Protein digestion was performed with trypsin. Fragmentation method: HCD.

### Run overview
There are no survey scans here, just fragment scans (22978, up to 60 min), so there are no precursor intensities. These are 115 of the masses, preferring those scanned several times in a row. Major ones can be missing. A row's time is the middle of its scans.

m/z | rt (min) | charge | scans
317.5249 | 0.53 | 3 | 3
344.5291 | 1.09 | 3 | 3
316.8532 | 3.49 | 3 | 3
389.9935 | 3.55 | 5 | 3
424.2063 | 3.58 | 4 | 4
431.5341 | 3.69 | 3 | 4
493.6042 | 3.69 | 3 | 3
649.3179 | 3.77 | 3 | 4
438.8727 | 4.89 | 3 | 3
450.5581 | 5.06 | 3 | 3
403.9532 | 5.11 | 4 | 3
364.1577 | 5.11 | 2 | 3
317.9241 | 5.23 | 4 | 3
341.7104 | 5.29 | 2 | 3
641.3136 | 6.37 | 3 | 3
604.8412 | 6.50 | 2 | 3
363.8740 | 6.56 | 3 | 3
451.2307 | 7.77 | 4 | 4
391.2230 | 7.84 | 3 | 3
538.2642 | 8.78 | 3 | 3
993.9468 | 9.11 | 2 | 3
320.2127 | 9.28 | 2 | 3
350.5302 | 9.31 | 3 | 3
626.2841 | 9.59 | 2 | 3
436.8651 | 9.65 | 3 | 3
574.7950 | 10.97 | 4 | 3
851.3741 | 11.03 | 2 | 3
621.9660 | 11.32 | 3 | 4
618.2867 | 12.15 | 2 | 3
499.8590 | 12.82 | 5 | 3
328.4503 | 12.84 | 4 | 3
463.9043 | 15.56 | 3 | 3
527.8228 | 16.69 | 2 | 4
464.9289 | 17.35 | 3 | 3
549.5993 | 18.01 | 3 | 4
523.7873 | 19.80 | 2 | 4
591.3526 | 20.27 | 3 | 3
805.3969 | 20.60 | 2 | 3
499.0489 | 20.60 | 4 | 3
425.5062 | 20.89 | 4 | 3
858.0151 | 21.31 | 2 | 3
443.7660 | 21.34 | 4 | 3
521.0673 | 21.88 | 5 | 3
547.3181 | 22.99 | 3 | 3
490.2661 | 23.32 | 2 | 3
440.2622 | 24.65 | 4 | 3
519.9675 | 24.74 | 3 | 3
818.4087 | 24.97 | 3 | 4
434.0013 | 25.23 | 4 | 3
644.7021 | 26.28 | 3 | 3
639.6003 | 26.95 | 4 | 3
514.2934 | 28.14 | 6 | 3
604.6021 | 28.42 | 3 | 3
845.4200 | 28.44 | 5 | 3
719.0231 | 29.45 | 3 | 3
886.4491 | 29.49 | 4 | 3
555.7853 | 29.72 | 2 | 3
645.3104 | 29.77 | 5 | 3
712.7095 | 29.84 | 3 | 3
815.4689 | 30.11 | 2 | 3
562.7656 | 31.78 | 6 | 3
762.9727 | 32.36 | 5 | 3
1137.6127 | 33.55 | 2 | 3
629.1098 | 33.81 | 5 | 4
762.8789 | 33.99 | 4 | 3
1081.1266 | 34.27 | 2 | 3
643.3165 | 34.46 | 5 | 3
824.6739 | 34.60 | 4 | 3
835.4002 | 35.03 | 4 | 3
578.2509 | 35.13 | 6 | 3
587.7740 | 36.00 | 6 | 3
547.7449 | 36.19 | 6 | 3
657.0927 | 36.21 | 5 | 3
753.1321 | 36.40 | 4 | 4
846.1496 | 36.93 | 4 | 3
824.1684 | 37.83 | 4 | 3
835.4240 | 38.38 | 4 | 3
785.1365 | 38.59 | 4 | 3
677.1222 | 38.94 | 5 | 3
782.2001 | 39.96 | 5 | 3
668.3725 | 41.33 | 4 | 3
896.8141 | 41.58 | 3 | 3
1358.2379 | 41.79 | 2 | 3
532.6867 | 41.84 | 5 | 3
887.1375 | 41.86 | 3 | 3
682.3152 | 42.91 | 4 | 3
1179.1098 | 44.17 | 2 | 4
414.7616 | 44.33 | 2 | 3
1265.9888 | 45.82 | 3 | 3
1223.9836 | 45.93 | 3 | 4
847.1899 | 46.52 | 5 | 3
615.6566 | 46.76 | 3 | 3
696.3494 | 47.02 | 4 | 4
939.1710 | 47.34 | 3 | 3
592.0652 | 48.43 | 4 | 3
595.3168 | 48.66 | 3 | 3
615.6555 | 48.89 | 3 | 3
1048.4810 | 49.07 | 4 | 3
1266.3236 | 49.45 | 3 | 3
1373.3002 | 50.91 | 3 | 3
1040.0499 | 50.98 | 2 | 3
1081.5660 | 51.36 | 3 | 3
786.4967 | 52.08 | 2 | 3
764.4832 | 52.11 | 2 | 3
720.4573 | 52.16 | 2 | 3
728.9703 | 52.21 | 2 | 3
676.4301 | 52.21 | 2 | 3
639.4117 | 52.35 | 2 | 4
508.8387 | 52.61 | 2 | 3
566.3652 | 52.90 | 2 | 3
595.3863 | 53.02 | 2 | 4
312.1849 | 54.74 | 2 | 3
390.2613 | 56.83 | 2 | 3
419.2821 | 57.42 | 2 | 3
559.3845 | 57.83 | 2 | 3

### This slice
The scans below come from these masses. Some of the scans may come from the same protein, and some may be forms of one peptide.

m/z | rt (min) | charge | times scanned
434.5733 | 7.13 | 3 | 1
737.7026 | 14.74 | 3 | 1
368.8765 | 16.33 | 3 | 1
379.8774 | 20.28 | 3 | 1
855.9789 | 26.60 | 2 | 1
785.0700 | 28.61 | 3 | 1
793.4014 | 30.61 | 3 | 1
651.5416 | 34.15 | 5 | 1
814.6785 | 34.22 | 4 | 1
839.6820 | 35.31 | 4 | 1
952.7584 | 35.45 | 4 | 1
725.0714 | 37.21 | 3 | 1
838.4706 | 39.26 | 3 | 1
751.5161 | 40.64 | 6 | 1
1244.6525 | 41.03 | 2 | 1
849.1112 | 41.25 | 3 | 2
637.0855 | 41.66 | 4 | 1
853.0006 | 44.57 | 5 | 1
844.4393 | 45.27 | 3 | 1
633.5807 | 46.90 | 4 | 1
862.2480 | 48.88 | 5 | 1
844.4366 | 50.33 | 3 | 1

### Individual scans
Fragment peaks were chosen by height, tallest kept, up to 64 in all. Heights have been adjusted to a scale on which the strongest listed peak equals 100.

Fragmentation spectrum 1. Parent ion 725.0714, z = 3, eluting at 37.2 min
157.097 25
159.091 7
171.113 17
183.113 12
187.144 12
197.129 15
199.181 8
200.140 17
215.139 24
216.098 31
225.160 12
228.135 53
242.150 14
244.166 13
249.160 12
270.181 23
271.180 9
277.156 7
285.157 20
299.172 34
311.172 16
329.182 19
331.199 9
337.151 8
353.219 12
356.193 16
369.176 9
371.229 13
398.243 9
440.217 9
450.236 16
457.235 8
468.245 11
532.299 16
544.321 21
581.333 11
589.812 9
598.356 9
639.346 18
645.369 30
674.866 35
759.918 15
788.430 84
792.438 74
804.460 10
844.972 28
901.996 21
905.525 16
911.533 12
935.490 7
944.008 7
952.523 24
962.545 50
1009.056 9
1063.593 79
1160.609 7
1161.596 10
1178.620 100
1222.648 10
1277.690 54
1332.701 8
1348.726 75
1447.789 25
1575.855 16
Possible sequences: {"GVLTNLGAVAVDTGIFTGRSPK": "99%"}
Matched peaks:
- b2, 157.097
- internal LG, 171.113
- internal LT-CO, 187.144
- internal LT-H2O, 197.129
- internal NL-CO, 200.140
- internal LT, 215.139
- internal TN, 216.098
- internal NL, 228.135
- internal LGA, 242.150
- y2, 244.166
- b3, 270.181
- internal NLG, 285.157
- internal GAVA, 299.172
- internal LTN-H2O, 311.172
- internal LTN, 329.182
- y3, 331.199
- b4-H2O, 353.219
- internal NLGA, 356.193
- b4, 371.229
- b5-NH3, 468.245
- y10++, 532.299
- y5, 544.321
- b6-NH3, 581.333
- y11++, 589.812
- b6, 598.356
- y12++, 639.346
- y6, 645.369
- y13++, 674.866
- y15++, 759.918
- y16++, 788.430
- y7, 792.438
- y17++, 844.972
- y18++, 901.996
- y8, 905.525
- y19-NH3++, 944.008
- y19++, 952.523
- y9, 962.545
- y20++, 1009.056
- y10, 1063.593
- y11-H2O, 1160.609
- y11-NH3, 1161.596
- y11, 1178.620
- y12, 1277.690
- y13, 1348.726
- y14, 1447.789
- y16, 1575.855

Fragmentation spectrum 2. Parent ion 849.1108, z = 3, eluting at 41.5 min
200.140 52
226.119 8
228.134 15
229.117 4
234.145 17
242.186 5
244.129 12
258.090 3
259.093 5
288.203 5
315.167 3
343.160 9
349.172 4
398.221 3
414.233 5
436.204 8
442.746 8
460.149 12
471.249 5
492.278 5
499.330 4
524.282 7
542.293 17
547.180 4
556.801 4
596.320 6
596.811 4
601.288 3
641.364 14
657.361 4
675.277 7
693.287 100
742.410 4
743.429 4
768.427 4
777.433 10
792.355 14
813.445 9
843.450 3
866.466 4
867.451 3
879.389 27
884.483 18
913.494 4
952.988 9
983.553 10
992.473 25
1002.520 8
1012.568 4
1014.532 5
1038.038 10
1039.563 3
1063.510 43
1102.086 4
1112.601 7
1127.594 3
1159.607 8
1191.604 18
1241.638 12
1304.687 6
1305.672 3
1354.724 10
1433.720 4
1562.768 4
Possible sequences: {"(cam)-GIDKAVTAAVEELKALSVPC(cam)SDSK": "70%"}
Matched peaks:
- a2, 200.140
- b2, 228.134
- internal ID, 229.117
- y2, 234.145
- internal LK, 242.186
- internal DK, 244.129
- internal PC(cam), 258.090
- internal EE, 259.093
- a3, 315.167
- b3, 343.160
- y3, 349.172
- b8-H2O++, 398.221
- internal DKAV, 414.233
- y4, 436.204
- b9++, 442.746
- internal PC(cam)SD, 460.149
- b10++, 492.278
- b5-H2O, 524.282
- b5, 542.293
- internal PC(cam)SDS, 547.180
- b11++, 556.801
- b6, 641.364
- y6-H2O, 675.277
- y6, 693.287
- b7, 742.410
- b15-H2O++, 768.427
- b15++, 777.433
- y7, 792.355
- b8, 813.445
- b9-H2O, 866.466
- b9-NH3, 867.451
- y8, 879.389
- b9, 884.483
- y18++, 952.988
- b10, 983.553
- y9, 992.473
- y19++, 1002.520
- y20++, 1038.038
- y10, 1063.510
- y21++, 1102.086
- b11, 1112.601
- y22++, 1159.607
- y11, 1191.604
- b12, 1241.638
- y12, 1304.687
- b13, 1354.724
- y13, 1433.720
- y14, 1562.768

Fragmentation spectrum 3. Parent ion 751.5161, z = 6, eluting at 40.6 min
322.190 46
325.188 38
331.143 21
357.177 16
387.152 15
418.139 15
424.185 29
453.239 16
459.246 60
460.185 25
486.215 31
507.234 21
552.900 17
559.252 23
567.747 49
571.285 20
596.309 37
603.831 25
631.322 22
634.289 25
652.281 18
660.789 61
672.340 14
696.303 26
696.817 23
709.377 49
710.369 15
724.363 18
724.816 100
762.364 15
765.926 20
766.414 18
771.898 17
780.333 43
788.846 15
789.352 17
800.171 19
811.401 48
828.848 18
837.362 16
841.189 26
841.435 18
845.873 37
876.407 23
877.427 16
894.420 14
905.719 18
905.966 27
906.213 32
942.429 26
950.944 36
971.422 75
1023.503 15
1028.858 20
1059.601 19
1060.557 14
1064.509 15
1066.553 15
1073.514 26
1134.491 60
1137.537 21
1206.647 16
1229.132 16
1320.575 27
Possible sequences: {"AMQEVLQQFAHVKDFVWC(cam)QEEPLNQGAWYC(cam)SQHHFR": "90%"}
Matched peaks:
- y2, 322.190
- internal PLN, 325.188
- b3, 331.143
- internal QEV, 357.177
- internal QEE, 387.152
- internal C(cam)QE, 418.139
- y3, 459.246
- b4, 460.185
- y7++, 486.215
- b5, 559.252
- y8++, 567.747
- y4, 596.309
- y15+++, 634.289
- y9-NH3++, 652.281
- y9++, 660.789
- b6, 672.340
- y10++, 696.303
- y5, 724.363
- y11++, 724.816
- y12-NH3++, 780.333
- y12++, 788.846
- y12++ M+1, 789.352
- y6, 811.401
- y13-NH3++, 837.362
- y13++, 845.873
- y15-NH3++, 942.429
- y15++, 950.944
- y7, 971.422
- y8, 1134.491
- y9, 1320.575

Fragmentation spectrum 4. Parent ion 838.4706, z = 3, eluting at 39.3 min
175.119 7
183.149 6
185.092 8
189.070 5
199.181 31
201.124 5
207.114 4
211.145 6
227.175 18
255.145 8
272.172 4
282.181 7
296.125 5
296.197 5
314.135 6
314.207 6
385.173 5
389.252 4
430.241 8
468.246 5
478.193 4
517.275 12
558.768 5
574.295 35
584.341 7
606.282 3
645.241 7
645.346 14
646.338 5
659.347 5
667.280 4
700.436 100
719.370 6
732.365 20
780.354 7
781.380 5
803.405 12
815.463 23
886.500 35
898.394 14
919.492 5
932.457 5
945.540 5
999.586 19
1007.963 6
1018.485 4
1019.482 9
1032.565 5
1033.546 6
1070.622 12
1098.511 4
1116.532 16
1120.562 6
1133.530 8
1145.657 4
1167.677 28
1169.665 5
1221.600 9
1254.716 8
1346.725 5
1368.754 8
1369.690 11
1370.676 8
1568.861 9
Possible sequences: {"ILSFGADKISINSPALADPTLITR": "99%"}
Matched peaks:
- y1, 175.119
- internal SP, 185.092
- a2, 199.181
- internal LS, 201.124
- b2, 227.175
- internal PAL, 282.181
- internal DPT-H2O, 296.125
- b3-H2O, 296.197
- internal DPT, 314.135
- b3, 314.207
- internal ADPT, 385.173
- y3, 389.252
- internal PALAD, 468.246
- y11++, 584.341
- y6, 700.436
- y7, 815.463
- y8, 886.500
- b9, 945.540
- y9, 999.586
- b10, 1032.565
- y10, 1070.622
- b11, 1145.657
- y11, 1167.677
- y12, 1254.716
- b13, 1346.725
- y13, 1368.754
- y15, 1568.861

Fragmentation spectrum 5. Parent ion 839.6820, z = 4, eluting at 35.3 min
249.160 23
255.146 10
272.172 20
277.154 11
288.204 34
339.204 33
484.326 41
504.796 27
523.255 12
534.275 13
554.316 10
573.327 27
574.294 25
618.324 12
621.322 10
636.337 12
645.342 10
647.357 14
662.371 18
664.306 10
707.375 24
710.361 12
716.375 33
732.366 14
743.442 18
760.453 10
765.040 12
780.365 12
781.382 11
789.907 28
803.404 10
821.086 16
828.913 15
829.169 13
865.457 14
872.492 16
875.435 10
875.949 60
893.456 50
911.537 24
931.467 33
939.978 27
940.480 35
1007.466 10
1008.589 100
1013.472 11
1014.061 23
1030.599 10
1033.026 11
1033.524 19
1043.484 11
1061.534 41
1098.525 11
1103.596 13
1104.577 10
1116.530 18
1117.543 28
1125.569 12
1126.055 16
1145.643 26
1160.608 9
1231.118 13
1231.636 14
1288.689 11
Possible sequences: {"FKEAHPEIPTKSGLMVGLGETNEEIIEVMR isolated at M+1": "50%", "FKEAHPEIPTKSGLMVGLGETN(deam)EEIIEVMR": "5%"}
Either deamidation, or the instrument picked a heavier isotope.
Matched peaks, taking the likeliest candidate:
- y4, 534.275
- y5, 647.357
- b6, 710.361
- y6, 760.453
- b20++, 1061.534
- b22-NH3++, 1160.608

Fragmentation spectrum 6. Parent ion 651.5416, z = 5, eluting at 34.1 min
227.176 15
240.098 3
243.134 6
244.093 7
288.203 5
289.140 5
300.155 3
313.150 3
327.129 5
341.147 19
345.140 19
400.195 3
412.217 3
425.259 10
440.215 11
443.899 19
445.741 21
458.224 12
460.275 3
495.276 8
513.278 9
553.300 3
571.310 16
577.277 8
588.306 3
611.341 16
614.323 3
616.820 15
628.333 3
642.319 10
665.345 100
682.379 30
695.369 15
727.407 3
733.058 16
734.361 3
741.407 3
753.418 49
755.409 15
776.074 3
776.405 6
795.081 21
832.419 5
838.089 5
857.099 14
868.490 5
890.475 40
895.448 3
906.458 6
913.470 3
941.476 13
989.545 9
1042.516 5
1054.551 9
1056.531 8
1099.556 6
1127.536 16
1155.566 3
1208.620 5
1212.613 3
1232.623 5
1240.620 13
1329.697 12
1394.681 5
Possible sequences: {"LLSEQLGEGEIELRNELPGGEVHAAWHLR isolated at M+1": "90%", "LLSEQLGEGEIELRN(deam)ELPGGEVHAAWHLR": "10%"}
Either deamidation, or the instrument picked a heavier isotope.
Matched peaks, taking the likeliest candidate:
- b2, 227.176
- internal EI, 243.134
- internal NE, 244.093
- y2, 288.203
- internal LGE, 300.155
- internal SEQ-H2O, 327.129
- internal PGGE, 341.147
- internal SEQ, 345.140
- internal RNE, 400.195
- y3, 425.259
- internal PGGEV, 440.215
- y12+++, 443.899
- y7++, 445.741
- internal LSEQ, 458.224
- y8++, 495.276
- internal ELRN, 513.278
- b5-H2O, 553.300
- b5, 571.310
- internal PGGEVH, 577.277
- y10++, 588.306
- y4, 611.341
- y11++, 616.820
- y12++, 665.345
- y5, 682.379
- y18+++, 695.369
- y19+++, 733.058
- b7, 741.407
- y6, 753.418
- y20+++, 776.074
- y20+++ M+1, 776.405
- y21+++, 795.081
- y22+++, 838.089
- y23+++, 857.099
- y7, 890.475
- y8, 989.545
- b10, 1056.531
- y11, 1232.623

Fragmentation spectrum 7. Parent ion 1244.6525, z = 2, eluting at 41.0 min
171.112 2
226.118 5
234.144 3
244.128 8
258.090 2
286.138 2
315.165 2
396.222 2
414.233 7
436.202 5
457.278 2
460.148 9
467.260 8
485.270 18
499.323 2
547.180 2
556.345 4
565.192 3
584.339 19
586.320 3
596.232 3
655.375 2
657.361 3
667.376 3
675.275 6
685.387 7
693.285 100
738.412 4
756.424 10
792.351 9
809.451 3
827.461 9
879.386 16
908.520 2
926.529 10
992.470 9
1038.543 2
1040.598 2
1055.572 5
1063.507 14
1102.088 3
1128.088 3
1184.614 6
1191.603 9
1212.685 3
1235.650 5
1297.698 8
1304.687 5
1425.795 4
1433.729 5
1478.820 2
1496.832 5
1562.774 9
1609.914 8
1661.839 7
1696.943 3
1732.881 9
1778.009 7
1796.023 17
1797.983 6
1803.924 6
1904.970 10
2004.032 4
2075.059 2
Possible sequences: {"GIDKAVTAAVEELKALSVPC(cam)SDSK": "99%"}
Matched peaks:
- b2, 171.112
- y2, 234.144
- internal DK, 244.128
- internal PC(cam), 258.090
- b3, 286.138
- internal DKA, 315.165
- b4-H2O, 396.222
- b4, 414.233
- y4, 436.202
- a5, 457.278
- internal PC(cam)SD, 460.148
- b5-H2O, 467.260
- b5, 485.270
- internal PC(cam)SDS, 547.180
- a6, 556.345
- b6, 584.339
- y5, 596.232
- b7-H2O, 667.376
- y6-H2O, 675.275
- b7, 685.387
- y6, 693.285
- b8-H2O, 738.412
- b8, 756.424
- y7, 792.351
- b9-H2O, 809.451
- b9, 827.461
- y8, 879.386
- b10-H2O, 908.520
- b10, 926.529
- y9, 992.470
- b11-NH3, 1038.543
- b11, 1055.572
- y10, 1063.507
- y21++, 1102.088
- b22++, 1128.088
- b12, 1184.614
- y11, 1191.603
- precursor-H2O++, 1235.650
- b13, 1297.698
- y12, 1304.687
- b14, 1425.795
- y13, 1433.729
- b15-H2O, 1478.820
- b15, 1496.832
- y14, 1562.774
- b16, 1609.914
- y15, 1661.839
- b17, 1696.943
- y16, 1732.881
- b18-H2O, 1778.009
- b18, 1796.023
- y17, 1803.924
- y18, 1904.970
- y19, 2004.032
- y20, 2075.059

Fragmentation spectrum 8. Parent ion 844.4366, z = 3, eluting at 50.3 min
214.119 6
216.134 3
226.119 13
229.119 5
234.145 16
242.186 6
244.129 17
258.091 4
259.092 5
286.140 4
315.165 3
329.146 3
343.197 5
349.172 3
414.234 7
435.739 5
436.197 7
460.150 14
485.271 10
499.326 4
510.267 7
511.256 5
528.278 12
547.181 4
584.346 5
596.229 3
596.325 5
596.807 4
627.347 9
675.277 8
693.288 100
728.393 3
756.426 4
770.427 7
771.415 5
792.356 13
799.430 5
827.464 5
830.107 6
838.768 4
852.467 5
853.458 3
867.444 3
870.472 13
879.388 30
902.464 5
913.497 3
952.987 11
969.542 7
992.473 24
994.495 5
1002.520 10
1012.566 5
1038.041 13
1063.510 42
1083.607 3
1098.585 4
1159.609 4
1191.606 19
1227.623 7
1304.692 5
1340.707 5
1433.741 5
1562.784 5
Against scan 7, this peptide measures about 43.00 Da heavier. Shared peaks include scan 7's y7, y8, y9, y10, y11, y12, y13 and y14. Shifted by that mass: that scan's b5 to 528.278, b6 to 627.347, b7 to 728.393, b8 to 799.430, b9 to 870.472.
Possible sequences: {"(carb)-GIDKAVTAAVEELKALSVPC(cam)SDSK": "85%"}
Matched peaks:
- b2, 214.119
- y2-H2O, 216.134
- internal ID, 229.119
- y2, 234.145
- internal LK, 242.186
- internal DK, 244.129
- internal PC(cam), 258.091
- internal EE, 259.092
- internal DKA, 315.165
- b3, 329.146
- internal AVTA, 343.197
- y3, 349.172
- internal DKAV, 414.234
- b9++, 435.739
- internal PC(cam)SD, 460.150
- b10++, 485.271
- b5-H2O, 510.267
- b5-NH3, 511.256
- b5, 528.278
- internal PC(cam)SDS, 547.181
- y5, 596.229
- b6, 627.347
- y6-H2O, 675.277
- y6, 693.288
- b7, 728.393
- b15++, 770.427
- y7, 792.356
- b8, 799.430
- precursor-NH3+++, 838.768
- b9-H2O, 852.467
- b9, 870.472
- y8, 879.388
- y17++, 902.464
- y18++, 952.987
- b10, 969.542
- y9, 992.473
- y19++, 1002.520
- y20++, 1038.041
- y10, 1063.510
- b11, 1098.585
- y22++, 1159.609
- y11, 1191.606
- b12, 1227.623
- y12, 1304.692
- b13, 1340.707
- y13, 1433.741
- y14, 1562.784

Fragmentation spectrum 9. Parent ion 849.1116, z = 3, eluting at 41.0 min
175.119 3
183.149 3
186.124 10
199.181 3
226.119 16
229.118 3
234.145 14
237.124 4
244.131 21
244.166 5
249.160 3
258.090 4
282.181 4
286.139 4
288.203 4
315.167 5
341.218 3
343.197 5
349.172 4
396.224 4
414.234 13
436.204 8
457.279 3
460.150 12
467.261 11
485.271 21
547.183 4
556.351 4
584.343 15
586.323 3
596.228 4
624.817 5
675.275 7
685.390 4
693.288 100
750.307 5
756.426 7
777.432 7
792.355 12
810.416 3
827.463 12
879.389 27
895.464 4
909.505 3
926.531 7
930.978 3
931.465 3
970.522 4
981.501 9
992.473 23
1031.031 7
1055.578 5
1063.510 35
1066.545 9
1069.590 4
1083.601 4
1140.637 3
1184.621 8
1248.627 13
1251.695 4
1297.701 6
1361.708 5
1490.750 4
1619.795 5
Relative to scan 7, the neutral mass is about 57.02 Da heavier. Shared peaks include that scan's b13, y2, y4, y6, y7, y8, y9 and y10. Moved by the same mass: scan 7's y11 to 1248.627, y12 to 1361.708, y13 to 1490.750, y14 to 1619.795.
Possible sequences: {"GIDKAVTAAVEELK(cam)ALSVPC(cam)SDSK": "90%"}
Matched peaks:
- internal ID, 229.118
- y2, 234.145
- internal DK, 244.131
- internal PC(cam), 258.090
- b3, 286.139
- internal DKA, 315.167
- b7++, 343.197
- y3, 349.172
- b4-H2O, 396.224
- b4, 414.234
- y4, 436.204
- a5, 457.279
- internal PC(cam)SD, 460.150
- b5-H2O, 467.261
- b5, 485.271
- internal PC(cam)SDS, 547.183
- b6, 584.343
- y11++, 624.817
- y6-H2O, 675.275
- b7, 685.390
- y6, 693.288
- b8, 756.426
- b15++, 777.432
- y7, 792.355
- b9, 827.463
- y8, 879.389
- b10-NH3, 909.505
- b10, 926.531
- y17++, 930.978
- y18++, 981.501
- y9, 992.473
- y19++, 1031.031
- b11, 1055.578
- y10, 1063.510
- y20++, 1066.545
- b12, 1184.621
- y11, 1248.627
- b13, 1297.701
- y12, 1361.708
- y13, 1490.750
- y14, 1619.795

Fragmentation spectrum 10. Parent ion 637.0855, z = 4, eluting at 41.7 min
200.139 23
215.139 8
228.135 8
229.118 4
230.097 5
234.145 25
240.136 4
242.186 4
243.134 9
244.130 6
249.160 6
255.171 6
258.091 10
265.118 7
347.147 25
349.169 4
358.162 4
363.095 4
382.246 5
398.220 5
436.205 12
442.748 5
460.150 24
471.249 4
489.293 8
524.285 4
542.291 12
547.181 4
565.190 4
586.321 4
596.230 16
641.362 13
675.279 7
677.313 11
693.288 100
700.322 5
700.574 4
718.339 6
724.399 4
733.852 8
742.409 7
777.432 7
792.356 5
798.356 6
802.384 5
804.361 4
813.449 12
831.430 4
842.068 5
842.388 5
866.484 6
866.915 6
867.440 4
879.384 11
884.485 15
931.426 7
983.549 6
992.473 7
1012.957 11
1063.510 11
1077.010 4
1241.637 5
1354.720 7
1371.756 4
The same neutral mass as scan 9, in a different charge state. A modification may sit on another residue here, which would move the fragments between the two sites. The peaks in common include scan 9's y2, y3, y4, y6, y7, y8, y9 and y10.
Possible sequences: {"(cam)-GIDKAVTAAVEELKALSVPC(cam)SDSK": "70%"}
Matched peaks:
- a2, 200.139
- internal EL-CO, 215.139
- b2, 228.135
- internal ID, 229.118
- internal PC(cam)-CO, 230.097
- y2, 234.145
- internal LK, 242.186
- internal EL, 243.134
- internal DK, 244.130
- internal PC(cam), 258.091
- y6++, 347.147
- y3, 349.169
- internal VEE, 358.162
- internal C(cam)SD, 363.095
- b8-H2O++, 398.220
- y4, 436.205
- b9++, 442.748
- internal PC(cam)SD, 460.150
- b5-H2O, 524.285
- b5, 542.291
- internal PC(cam)SDS, 547.181
- y5, 596.230
- b6, 641.362
- y6-H2O, 675.279
- y6, 693.288
- b7-H2O, 724.399
- b7, 742.409
- b15++, 777.432
- y7, 792.356
- b8, 813.449
- y15++, 831.430
- y8, 879.384
- b9, 884.485
- b10, 983.549
- y9, 992.473
- y10, 1063.510
- b12, 1241.637
- b13, 1354.720

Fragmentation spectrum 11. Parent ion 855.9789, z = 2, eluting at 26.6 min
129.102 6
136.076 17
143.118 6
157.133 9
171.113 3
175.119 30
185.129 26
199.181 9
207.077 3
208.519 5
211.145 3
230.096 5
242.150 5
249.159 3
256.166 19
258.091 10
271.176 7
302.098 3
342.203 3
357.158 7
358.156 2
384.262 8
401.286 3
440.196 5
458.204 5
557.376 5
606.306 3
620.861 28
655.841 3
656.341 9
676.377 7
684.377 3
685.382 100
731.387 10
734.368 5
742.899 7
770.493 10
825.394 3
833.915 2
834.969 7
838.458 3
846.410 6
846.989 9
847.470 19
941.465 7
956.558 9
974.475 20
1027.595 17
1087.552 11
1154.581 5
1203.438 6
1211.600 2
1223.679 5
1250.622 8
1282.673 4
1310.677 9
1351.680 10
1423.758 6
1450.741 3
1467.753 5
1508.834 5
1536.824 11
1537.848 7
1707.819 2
Possible sequences: {"LLDEGRAGENVGVLLR": "99%"}
Matched peaks:
- y1, 175.119
- a2, 199.181
- internal VGV, 256.166
- y2-NH3, 271.176
- internal DEG, 302.098
- b3, 342.203
- y3-NH3, 384.262
- y3, 401.286
- internal DEGR, 458.204
- y5, 557.376
- b12++, 606.306
- y12++, 620.861
- b13++, 655.841
- y13-H2O++, 676.377
- b6, 684.377
- y13++, 685.382
- y14++, 742.899
- y7, 770.493
- precursor-H2O++, 846.989
- precursor-NH3++, 847.470
- b9, 941.465
- y9, 956.558
- y10, 1027.595
- b11, 1154.581
- b12, 1211.600
- y12-NH3, 1223.679
- a13, 1282.673
- b13, 1310.677
- b14, 1423.758
- y14-NH3, 1467.753
- b15, 1536.824

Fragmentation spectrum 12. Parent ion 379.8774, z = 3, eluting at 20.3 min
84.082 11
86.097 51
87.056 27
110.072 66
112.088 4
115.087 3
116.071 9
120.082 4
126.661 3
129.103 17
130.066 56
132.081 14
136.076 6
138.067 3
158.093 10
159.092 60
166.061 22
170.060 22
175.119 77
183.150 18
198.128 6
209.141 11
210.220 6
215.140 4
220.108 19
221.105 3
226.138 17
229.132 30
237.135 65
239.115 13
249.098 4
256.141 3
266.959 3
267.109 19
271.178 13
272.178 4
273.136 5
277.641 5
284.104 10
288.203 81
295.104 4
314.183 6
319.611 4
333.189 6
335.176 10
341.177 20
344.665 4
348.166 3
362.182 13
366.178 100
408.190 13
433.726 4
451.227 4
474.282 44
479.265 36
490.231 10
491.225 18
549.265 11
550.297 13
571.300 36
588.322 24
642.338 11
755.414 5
Possible sequences: {"VHELANWLR": "99%"}
Matched peaks:
- imm. L/I, 86.097
- imm. N, 87.056
- imm. H, 110.072
- imm. R-NH3, 112.088
- y1-NH3, 158.093
- imm. W, 159.092
- y1, 175.119
- a2, 209.141
- y3-NH3++, 229.132
- b2, 237.135
- internal HE-CO, 239.115
- internal HE-H2O, 249.098
- internal HE, 267.109
- y2-NH3, 271.178
- y2, 288.203
- b3-H2O, 348.166
- b3, 366.178
- y3, 474.282
- b4, 479.265
- b5, 550.297
- y4-NH3, 571.300
- y4, 588.322
- y5-NH3, 642.338
- y6-NH3, 755.414

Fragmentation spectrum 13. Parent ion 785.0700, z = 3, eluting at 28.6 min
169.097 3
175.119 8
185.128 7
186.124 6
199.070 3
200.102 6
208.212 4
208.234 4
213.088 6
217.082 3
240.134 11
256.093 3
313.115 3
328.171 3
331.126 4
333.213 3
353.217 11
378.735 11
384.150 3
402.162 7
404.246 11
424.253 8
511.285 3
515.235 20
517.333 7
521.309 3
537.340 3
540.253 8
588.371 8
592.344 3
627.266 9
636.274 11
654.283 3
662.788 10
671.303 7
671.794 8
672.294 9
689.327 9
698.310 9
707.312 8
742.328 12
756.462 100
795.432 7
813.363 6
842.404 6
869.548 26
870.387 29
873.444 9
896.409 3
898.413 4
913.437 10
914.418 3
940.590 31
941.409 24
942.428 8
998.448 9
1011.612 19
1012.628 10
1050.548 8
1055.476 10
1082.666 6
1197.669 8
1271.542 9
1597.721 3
Possible sequences: {"GGGRPDMAQAGGTDAAALPAALASVK": "99%"}
Matched peaks:
- internal PA, 169.097
- internal AL, 185.128
- internal TD-H2O, 199.070
- internal AQ, 200.102
- internal PD, 213.088
- internal TD, 217.082
- internal PAA, 240.134
- b4, 328.171
- internal GGTD, 331.126
- y3, 333.213
- internal AALP, 353.217
- y8++, 378.735
- y4, 404.246
- internal PAALA, 424.253
- internal PAALAS, 511.285
- y5, 517.333
- b6, 540.253
- y6, 588.371
- b14-H2O++, 627.266
- b14++, 636.274
- b15-H2O++, 662.788
- b15++, 671.794
- b15++ M+1, 672.294
- b16-H2O++, 698.310
- b16++, 707.312
- b8, 742.328
- y8, 756.462
- y9, 869.548
- b9, 870.387
- y10, 940.590
- b11, 998.448
- y11, 1011.612
- b12, 1055.476
- y12, 1082.666
- y13, 1197.669
- b14, 1271.542
- b18, 1597.721

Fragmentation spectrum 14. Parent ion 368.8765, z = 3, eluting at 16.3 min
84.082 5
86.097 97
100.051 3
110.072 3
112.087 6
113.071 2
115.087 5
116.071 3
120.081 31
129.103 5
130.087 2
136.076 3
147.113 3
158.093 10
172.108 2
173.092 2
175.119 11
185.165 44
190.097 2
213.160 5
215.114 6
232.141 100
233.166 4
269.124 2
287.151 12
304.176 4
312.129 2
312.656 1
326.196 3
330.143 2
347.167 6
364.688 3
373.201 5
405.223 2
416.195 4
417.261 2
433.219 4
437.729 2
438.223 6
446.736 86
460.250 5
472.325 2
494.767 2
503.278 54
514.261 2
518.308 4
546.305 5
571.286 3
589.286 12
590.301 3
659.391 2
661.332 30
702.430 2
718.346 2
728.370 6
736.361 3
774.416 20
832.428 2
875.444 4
Possible sequences: {"VIFREIDGR": "99%"}
Matched peaks:
- imm. L/I, 86.097
- imm. R-NH3, 112.087
- imm. F, 120.081
- y1-NH3, 158.093
- y1, 175.119
- a2, 185.165
- b2, 213.160
- y2-NH3, 215.114
- y2, 232.141
- internal FR, 304.176
- y3-NH3, 330.143
- y3, 347.167
- y6-NH3++, 364.688
- y6++, 373.201
- internal IFR, 417.261
- internal FRE, 433.219
- y7-H2O++, 437.729
- y7-NH3++, 438.223
- y7++, 446.736
- y4, 460.250
- y8-NH3++, 494.767
- y8++, 503.278
- internal REID, 514.261
- internal IFRE, 546.305
- y5-H2O, 571.286
- y6-NH3, 728.370
- y7-NH3, 875.444

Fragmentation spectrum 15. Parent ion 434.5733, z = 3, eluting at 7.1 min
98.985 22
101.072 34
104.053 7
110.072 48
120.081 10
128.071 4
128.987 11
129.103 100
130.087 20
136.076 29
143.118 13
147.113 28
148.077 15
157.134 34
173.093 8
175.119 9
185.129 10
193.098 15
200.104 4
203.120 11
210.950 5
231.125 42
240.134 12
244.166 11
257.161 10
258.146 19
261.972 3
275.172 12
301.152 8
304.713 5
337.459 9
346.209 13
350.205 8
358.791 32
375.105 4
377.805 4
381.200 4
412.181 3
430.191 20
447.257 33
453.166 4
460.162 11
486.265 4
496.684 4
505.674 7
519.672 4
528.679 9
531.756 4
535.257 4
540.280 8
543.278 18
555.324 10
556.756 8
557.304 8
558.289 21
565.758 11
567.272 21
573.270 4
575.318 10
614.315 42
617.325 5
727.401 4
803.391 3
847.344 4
Possible sequences: {"ALKEGDIQTAQK": "99%"}
Matched peaks:
- imm. Q, 101.072
- y1-H2O, 129.103
- y1-NH3, 130.087
- y1, 147.113
- a2, 157.134
- b2, 185.129
- y2-H2O, 257.161
- y2-NH3, 258.146
- y2, 275.172
- internal QTA, 301.152
- y3, 346.209
- internal KEGD, 430.191
- y4, 447.257
- y5-H2O, 557.304
- y5-NH3, 558.289
- y5, 575.318
- b6, 614.315
- b7, 727.401

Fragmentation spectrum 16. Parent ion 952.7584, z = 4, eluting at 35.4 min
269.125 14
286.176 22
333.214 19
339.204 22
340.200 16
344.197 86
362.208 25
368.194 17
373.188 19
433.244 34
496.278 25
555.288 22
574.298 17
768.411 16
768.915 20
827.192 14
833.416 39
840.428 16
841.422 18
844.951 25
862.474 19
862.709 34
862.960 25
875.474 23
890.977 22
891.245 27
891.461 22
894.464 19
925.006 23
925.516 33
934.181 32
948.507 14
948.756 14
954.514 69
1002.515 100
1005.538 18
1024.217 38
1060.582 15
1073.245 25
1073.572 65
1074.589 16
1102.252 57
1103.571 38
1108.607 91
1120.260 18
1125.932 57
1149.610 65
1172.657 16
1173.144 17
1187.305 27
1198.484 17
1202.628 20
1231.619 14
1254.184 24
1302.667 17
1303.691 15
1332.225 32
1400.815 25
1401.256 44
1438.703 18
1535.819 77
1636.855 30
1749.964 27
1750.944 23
Possible sequences: {"FTIAASFGNVHGVYKPGNVVLTPTILRDSQEYVSK": "99%"}
Matched peaks:
- internal PGN, 269.125
- internal TIA, 286.176
- y3, 333.214
- b3-H2O, 344.197
- b3, 362.208
- y6-H2O++, 368.194
- b4, 433.244
- y4, 496.278
- y13++, 768.411
- y13++ M+1, 768.915
- y15++, 875.474
- y16++, 925.006
- y25+++, 934.181
- precursor-NH3++++, 948.507
- precursor-NH3++++ M+1, 948.756
- y28+++, 1024.217
- y29+++, 1073.245
- y29+++ M+1, 1073.572
- y30+++, 1102.252
- y20++, 1108.607
- y31+++, 1125.932
- y32+++, 1149.610
- y21++, 1172.657
- y33+++, 1187.305
- y22++, 1254.184
- y24++, 1332.225
- y13, 1535.819
- y14, 1636.855
- y15, 1749.964

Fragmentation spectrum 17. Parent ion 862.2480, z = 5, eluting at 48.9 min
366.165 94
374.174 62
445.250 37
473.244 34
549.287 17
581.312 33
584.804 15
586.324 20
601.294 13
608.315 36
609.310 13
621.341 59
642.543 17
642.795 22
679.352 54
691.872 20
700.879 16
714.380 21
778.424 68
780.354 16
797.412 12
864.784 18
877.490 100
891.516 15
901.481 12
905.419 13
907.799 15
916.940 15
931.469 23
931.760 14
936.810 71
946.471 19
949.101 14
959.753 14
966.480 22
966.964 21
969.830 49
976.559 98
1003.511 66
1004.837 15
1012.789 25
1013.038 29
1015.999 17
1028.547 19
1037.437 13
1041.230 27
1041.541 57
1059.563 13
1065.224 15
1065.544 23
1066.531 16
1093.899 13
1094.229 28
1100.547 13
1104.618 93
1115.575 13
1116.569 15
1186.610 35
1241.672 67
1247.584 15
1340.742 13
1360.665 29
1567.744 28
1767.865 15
Possible sequences: {"MELVLKDAQSALTVSETTFGRDFNEALVHQVVVAYAAGAR": "99%"}
Matched peaks:
- b3, 374.174
- y5, 445.250
- b4, 473.244
- b10-H2O++, 549.287
- b11-H2O++, 584.804
- b5, 586.324
- y6, 608.315
- y12++, 621.341
- y7, 679.352
- b13-H2O++, 691.872
- b13++, 700.879
- y8, 778.424
- y22+++, 797.412
- y24+++, 864.784
- y9, 877.490
- y25+++, 907.799
- y26+++, 936.810
- y27+++, 969.830
- y10, 976.559
- y28+++, 1003.511
- b9, 1028.547
- y31+++, 1093.899
- y31+++ M+1, 1094.229
- y11, 1104.618
- b10, 1115.575
- b11, 1186.610
- y12, 1241.672
- y13, 1340.742

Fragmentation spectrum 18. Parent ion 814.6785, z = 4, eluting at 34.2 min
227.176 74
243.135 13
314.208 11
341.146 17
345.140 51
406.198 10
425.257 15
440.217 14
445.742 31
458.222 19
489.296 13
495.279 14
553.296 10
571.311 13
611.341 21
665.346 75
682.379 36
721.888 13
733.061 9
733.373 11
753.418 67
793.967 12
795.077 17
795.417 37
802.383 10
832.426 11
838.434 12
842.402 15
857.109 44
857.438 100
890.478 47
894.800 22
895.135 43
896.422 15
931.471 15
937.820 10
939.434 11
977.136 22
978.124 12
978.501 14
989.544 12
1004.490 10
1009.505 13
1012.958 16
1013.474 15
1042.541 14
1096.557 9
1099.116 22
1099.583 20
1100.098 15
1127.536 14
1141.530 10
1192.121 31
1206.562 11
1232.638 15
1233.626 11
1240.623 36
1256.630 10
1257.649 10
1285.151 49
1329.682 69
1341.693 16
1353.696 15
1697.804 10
Possible sequences: {"LLSEQLGEGEIELRNELPGGEVHAAWHLR isolated at M+3": "99%"}
Matched peaks:
- b2, 227.176
- internal EI, 243.135
- b3, 314.208
- internal PGGE, 341.146
- internal SEQ, 345.140
- internal PGGEV, 440.217
- y7++, 445.742
- internal LSEQ, 458.222
- y8++, 495.279
- b5-H2O, 553.296
- b5, 571.311
- y4, 611.341
- y12++, 665.346
- y5, 682.379
- y13++, 721.888
- y19+++, 733.061
- y6, 753.418
- y21+++, 795.077
- y21+++ M+1, 795.417
- y23+++, 857.109
- y23+++ M+1, 857.438
- y7, 890.478
- y24+++, 894.800
- y24+++ M+1, 895.135
- y8, 989.544
- y27+++, 1009.505
- y18++, 1042.541
- y21++, 1192.121
- y11, 1232.638
- y22++, 1256.630
- y23++, 1285.151
- y12, 1329.682
- y24++, 1341.693

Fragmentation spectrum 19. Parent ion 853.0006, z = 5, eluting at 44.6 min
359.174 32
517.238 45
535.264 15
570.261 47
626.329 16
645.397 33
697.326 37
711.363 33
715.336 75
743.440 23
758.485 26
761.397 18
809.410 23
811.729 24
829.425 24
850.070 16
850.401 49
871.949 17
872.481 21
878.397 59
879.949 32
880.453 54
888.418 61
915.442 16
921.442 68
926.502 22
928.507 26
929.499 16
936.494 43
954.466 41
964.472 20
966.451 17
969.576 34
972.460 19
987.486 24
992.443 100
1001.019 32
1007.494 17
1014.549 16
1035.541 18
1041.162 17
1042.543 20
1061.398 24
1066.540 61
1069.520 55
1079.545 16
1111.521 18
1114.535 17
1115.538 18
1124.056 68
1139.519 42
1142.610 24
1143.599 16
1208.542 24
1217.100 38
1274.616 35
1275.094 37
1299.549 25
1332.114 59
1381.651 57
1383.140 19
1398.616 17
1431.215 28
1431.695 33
Possible sequences: {"RTDGSPTYNFC(cam)VVVDDWDMEITHVIRGEDHINNTPR isolated at M+2": "99%"}
Matched peaks:
- internal C(cam)VV, 359.174
- b5, 517.238
- b10++, 570.261
- b7-H2O, 697.326
- y12++, 711.363
- b7, 715.336
- y20+++, 811.729
- y14++, 829.425
- y21+++, 850.070
- y21+++ M+1, 850.401
- b8, 878.397
- y15++, 879.949
- y15++ M+1, 880.453
- y22+++, 888.418
- y23+++, 921.442
- y16++, 936.494
- y24+++, 954.466
- y25+++, 987.486
- b9, 992.443
- y17++, 1001.019
- y18++, 1066.540
- a10, 1111.521
- y19-NH3++, 1115.538
- y19++, 1124.056
- b10, 1139.519
- y20++, 1217.100
- y21++, 1274.616
- b11, 1299.549
- y22++, 1332.114
- y23++, 1381.651
- b12, 1398.616

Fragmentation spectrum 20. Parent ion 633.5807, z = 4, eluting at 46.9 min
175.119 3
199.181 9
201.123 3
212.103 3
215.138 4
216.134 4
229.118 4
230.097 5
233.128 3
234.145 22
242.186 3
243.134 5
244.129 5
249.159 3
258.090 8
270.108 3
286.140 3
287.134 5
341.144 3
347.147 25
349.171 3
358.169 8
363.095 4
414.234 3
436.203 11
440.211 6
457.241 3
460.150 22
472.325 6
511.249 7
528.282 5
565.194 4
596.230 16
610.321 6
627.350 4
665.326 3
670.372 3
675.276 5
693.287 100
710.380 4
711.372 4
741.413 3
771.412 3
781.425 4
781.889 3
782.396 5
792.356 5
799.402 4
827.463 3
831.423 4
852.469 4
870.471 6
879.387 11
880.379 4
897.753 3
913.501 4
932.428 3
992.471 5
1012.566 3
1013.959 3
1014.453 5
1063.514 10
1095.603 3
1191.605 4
Same neutral mass as scan 8, in a different charge state, but 3 min earlier. A modification may sit on another residue here, which would move the fragments between the two sites. Recurring here: that scan's y3, y5, y6, y7, y8, y9, y10 and y11.
Possible sequences: {"GIDK(carb)AVTAAVEELKALSVPC(cam)SDSK": "65%", "(carb)-GIDKAVTAAVEELKALSVPC(cam)SDSK": "20%"}
The fragments leave the site open.
Matched peaks, taking the likeliest candidate:
- internal VT, 201.123
- internal EL-CO, 215.138
- y2-H2O, 216.134
- internal ID, 229.118
- internal PC(cam)-CO, 230.097
- y2, 234.145
- internal LK, 242.186
- internal EL, 243.134
- internal TAA, 244.129
- internal PC(cam), 258.090
- b3, 286.140
- internal DK(carb), 287.134
- y6++, 347.147
- y3, 349.171
- internal C(cam)SD, 363.095
- y4, 436.203
- b4-NH3, 440.211
- b4, 457.241
- internal PC(cam)SD, 460.150
- b5-NH3, 511.249
- b5, 528.282
- y5, 596.230
- b6-NH3, 610.321
- b6, 627.350
- y6-H2O, 675.276
- y6, 693.287
- b7-H2O, 710.380
- b7-NH3, 711.372
- b8-H2O, 781.425
- y14++, 781.889
- b8-NH3, 782.396
- y7, 792.356
- y15++, 831.423
- b9, 870.471
- y8, 879.387
- y9, 992.471
- y10, 1063.514
- y11, 1191.605

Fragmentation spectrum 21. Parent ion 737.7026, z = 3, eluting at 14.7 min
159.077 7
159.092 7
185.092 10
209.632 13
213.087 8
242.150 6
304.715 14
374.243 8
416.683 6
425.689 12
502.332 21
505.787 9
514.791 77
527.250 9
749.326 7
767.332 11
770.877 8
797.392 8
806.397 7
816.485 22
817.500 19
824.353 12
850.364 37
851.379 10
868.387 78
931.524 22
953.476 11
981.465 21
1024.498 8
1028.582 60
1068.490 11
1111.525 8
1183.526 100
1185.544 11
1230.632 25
Possible sequences: {"DASRYSSTISDPDTNVKQVK": "90%"}
Matched peaks:
- a2, 159.077
- internal DP-CO, 185.092
- internal DP, 213.087
- y3, 374.243
- b8-H2O++, 425.689
- y4, 502.332
- y9-H2O++, 505.787
- y9++, 514.791
- internal PDTNV, 527.250
- b7-H2O, 749.326
- b7, 767.332
- y7, 816.485
- b8-H2O, 850.364
- b8, 868.387
- y8, 931.524
- a9, 953.476
- b9, 981.465
- b19-NH3++, 1024.498
- y9, 1028.582
- b10, 1068.490
- b11, 1183.526
- y11, 1230.632

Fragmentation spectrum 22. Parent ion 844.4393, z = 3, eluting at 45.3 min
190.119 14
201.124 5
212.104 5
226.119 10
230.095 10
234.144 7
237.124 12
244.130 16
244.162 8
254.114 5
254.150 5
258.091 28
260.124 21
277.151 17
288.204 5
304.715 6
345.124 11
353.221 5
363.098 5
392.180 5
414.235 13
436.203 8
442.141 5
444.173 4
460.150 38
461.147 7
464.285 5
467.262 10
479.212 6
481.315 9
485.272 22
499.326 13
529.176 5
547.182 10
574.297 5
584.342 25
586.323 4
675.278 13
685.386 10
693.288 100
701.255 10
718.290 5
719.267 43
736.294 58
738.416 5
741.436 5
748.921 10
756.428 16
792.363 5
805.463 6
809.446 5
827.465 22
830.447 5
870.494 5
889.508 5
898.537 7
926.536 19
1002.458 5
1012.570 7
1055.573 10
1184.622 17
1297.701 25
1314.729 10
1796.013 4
Possible sequences: not identified

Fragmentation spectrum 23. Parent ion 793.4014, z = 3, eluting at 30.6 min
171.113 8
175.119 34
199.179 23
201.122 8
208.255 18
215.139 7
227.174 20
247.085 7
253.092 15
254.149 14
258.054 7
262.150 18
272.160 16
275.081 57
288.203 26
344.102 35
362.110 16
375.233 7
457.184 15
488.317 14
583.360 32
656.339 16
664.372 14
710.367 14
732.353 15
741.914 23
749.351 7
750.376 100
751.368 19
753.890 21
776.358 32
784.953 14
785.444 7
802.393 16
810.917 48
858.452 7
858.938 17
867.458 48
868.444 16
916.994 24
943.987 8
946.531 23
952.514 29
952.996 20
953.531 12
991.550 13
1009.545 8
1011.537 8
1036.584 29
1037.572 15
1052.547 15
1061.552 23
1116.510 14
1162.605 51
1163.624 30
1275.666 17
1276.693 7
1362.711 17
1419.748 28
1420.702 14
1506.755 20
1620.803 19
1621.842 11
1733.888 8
Possible sequences: {"NC(cam)SLAVLNSGSLTDNSKELLSR": "99%"}
Matched peaks:
- internal AV, 171.113
- y1, 175.119
- internal LL-CO, 199.179
- internal SL, 201.122
- internal LT, 215.139
- internal LL, 227.174
- a2, 247.085
- internal SLA-H2O, 254.149
- b2-NH3, 258.054
- y2, 262.150
- internal SLA, 272.160
- b2, 275.081
- b3-H2O, 344.102
- b3, 362.110
- y3, 375.233
- b4-H2O, 457.184
- y4, 488.317
- y13++, 710.367
- y14++, 753.890
- y15-NH3++, 802.393
- y15++, 810.917
- y16-H2O++, 858.452
- y16-NH3++, 858.938
- y16++, 867.458
- y17++, 916.994
- y18-NH3++, 943.987
- y8, 946.531
- y18++, 952.514
- y20++, 1052.547
- y9, 1061.552
- y10, 1162.605
- y11, 1275.666
- y12, 1362.711
- y13, 1419.748
- y14, 1506.755
- y15, 1620.803
- y16, 1733.888

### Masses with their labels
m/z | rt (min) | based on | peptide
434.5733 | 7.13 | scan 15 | ALKEGDIQTAQK
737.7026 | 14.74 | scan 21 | DASRYSSTISDPDTNVKQVK
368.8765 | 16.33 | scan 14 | VIFREIDGR
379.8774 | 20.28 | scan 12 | VHELANWLR
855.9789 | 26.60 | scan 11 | LLDEGRAGENVGVLLR
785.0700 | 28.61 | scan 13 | GGGRPDMAQAGGTDAAALPAALASVK
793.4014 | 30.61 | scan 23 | NC(cam)SLAVLNSGSLTDNSKELLSR
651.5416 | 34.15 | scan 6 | LLSEQLGEGEIELRNELPGGEVHAAWHLR isolated at M+1
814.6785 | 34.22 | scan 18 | LLSEQLGEGEIELRNELPGGEVHAAWHLR isolated at M+3
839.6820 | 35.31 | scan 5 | FKEAHPEIPTKSGLMVGLGETNEEIIEVMR isolated at M+1 (uncertain)
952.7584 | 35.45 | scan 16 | FTIAASFGNVHGVYKPGNVVLTPTILRDSQEYVSK
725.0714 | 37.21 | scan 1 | GVLTNLGAVAVDTGIFTGRSPK
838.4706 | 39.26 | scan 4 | ILSFGADKISINSPALADPTLITR
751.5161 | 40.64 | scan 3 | AMQEVLQQFAHVKDFVWC(cam)QEEPLNQGAWYC(cam)SQHHFR
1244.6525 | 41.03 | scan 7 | GIDKAVTAAVEELKALSVPC(cam)SDSK
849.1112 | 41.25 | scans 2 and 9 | GIDKAVTAAVEELK(cam)ALSVPC(cam)SDSK
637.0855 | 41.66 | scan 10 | (cam)-GIDKAVTAAVEELKALSVPC(cam)SDSK (uncertain)
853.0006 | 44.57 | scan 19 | RTDGSPTYNFC(cam)VVVDDWDMEITHVIRGEDHINNTPR isolated at M+2
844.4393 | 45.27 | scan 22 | unlabelled
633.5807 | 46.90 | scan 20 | GIDK(carb)AVTAAVEELKALSVPC(cam)SDSK (site uncertain)
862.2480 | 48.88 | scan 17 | MELVLKDAQSALTVSETTFGRDFNEALVHQVVVAYAAGAR
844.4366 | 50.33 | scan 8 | (carb)-GIDKAVTAAVEELKALSVPC(cam)SDSK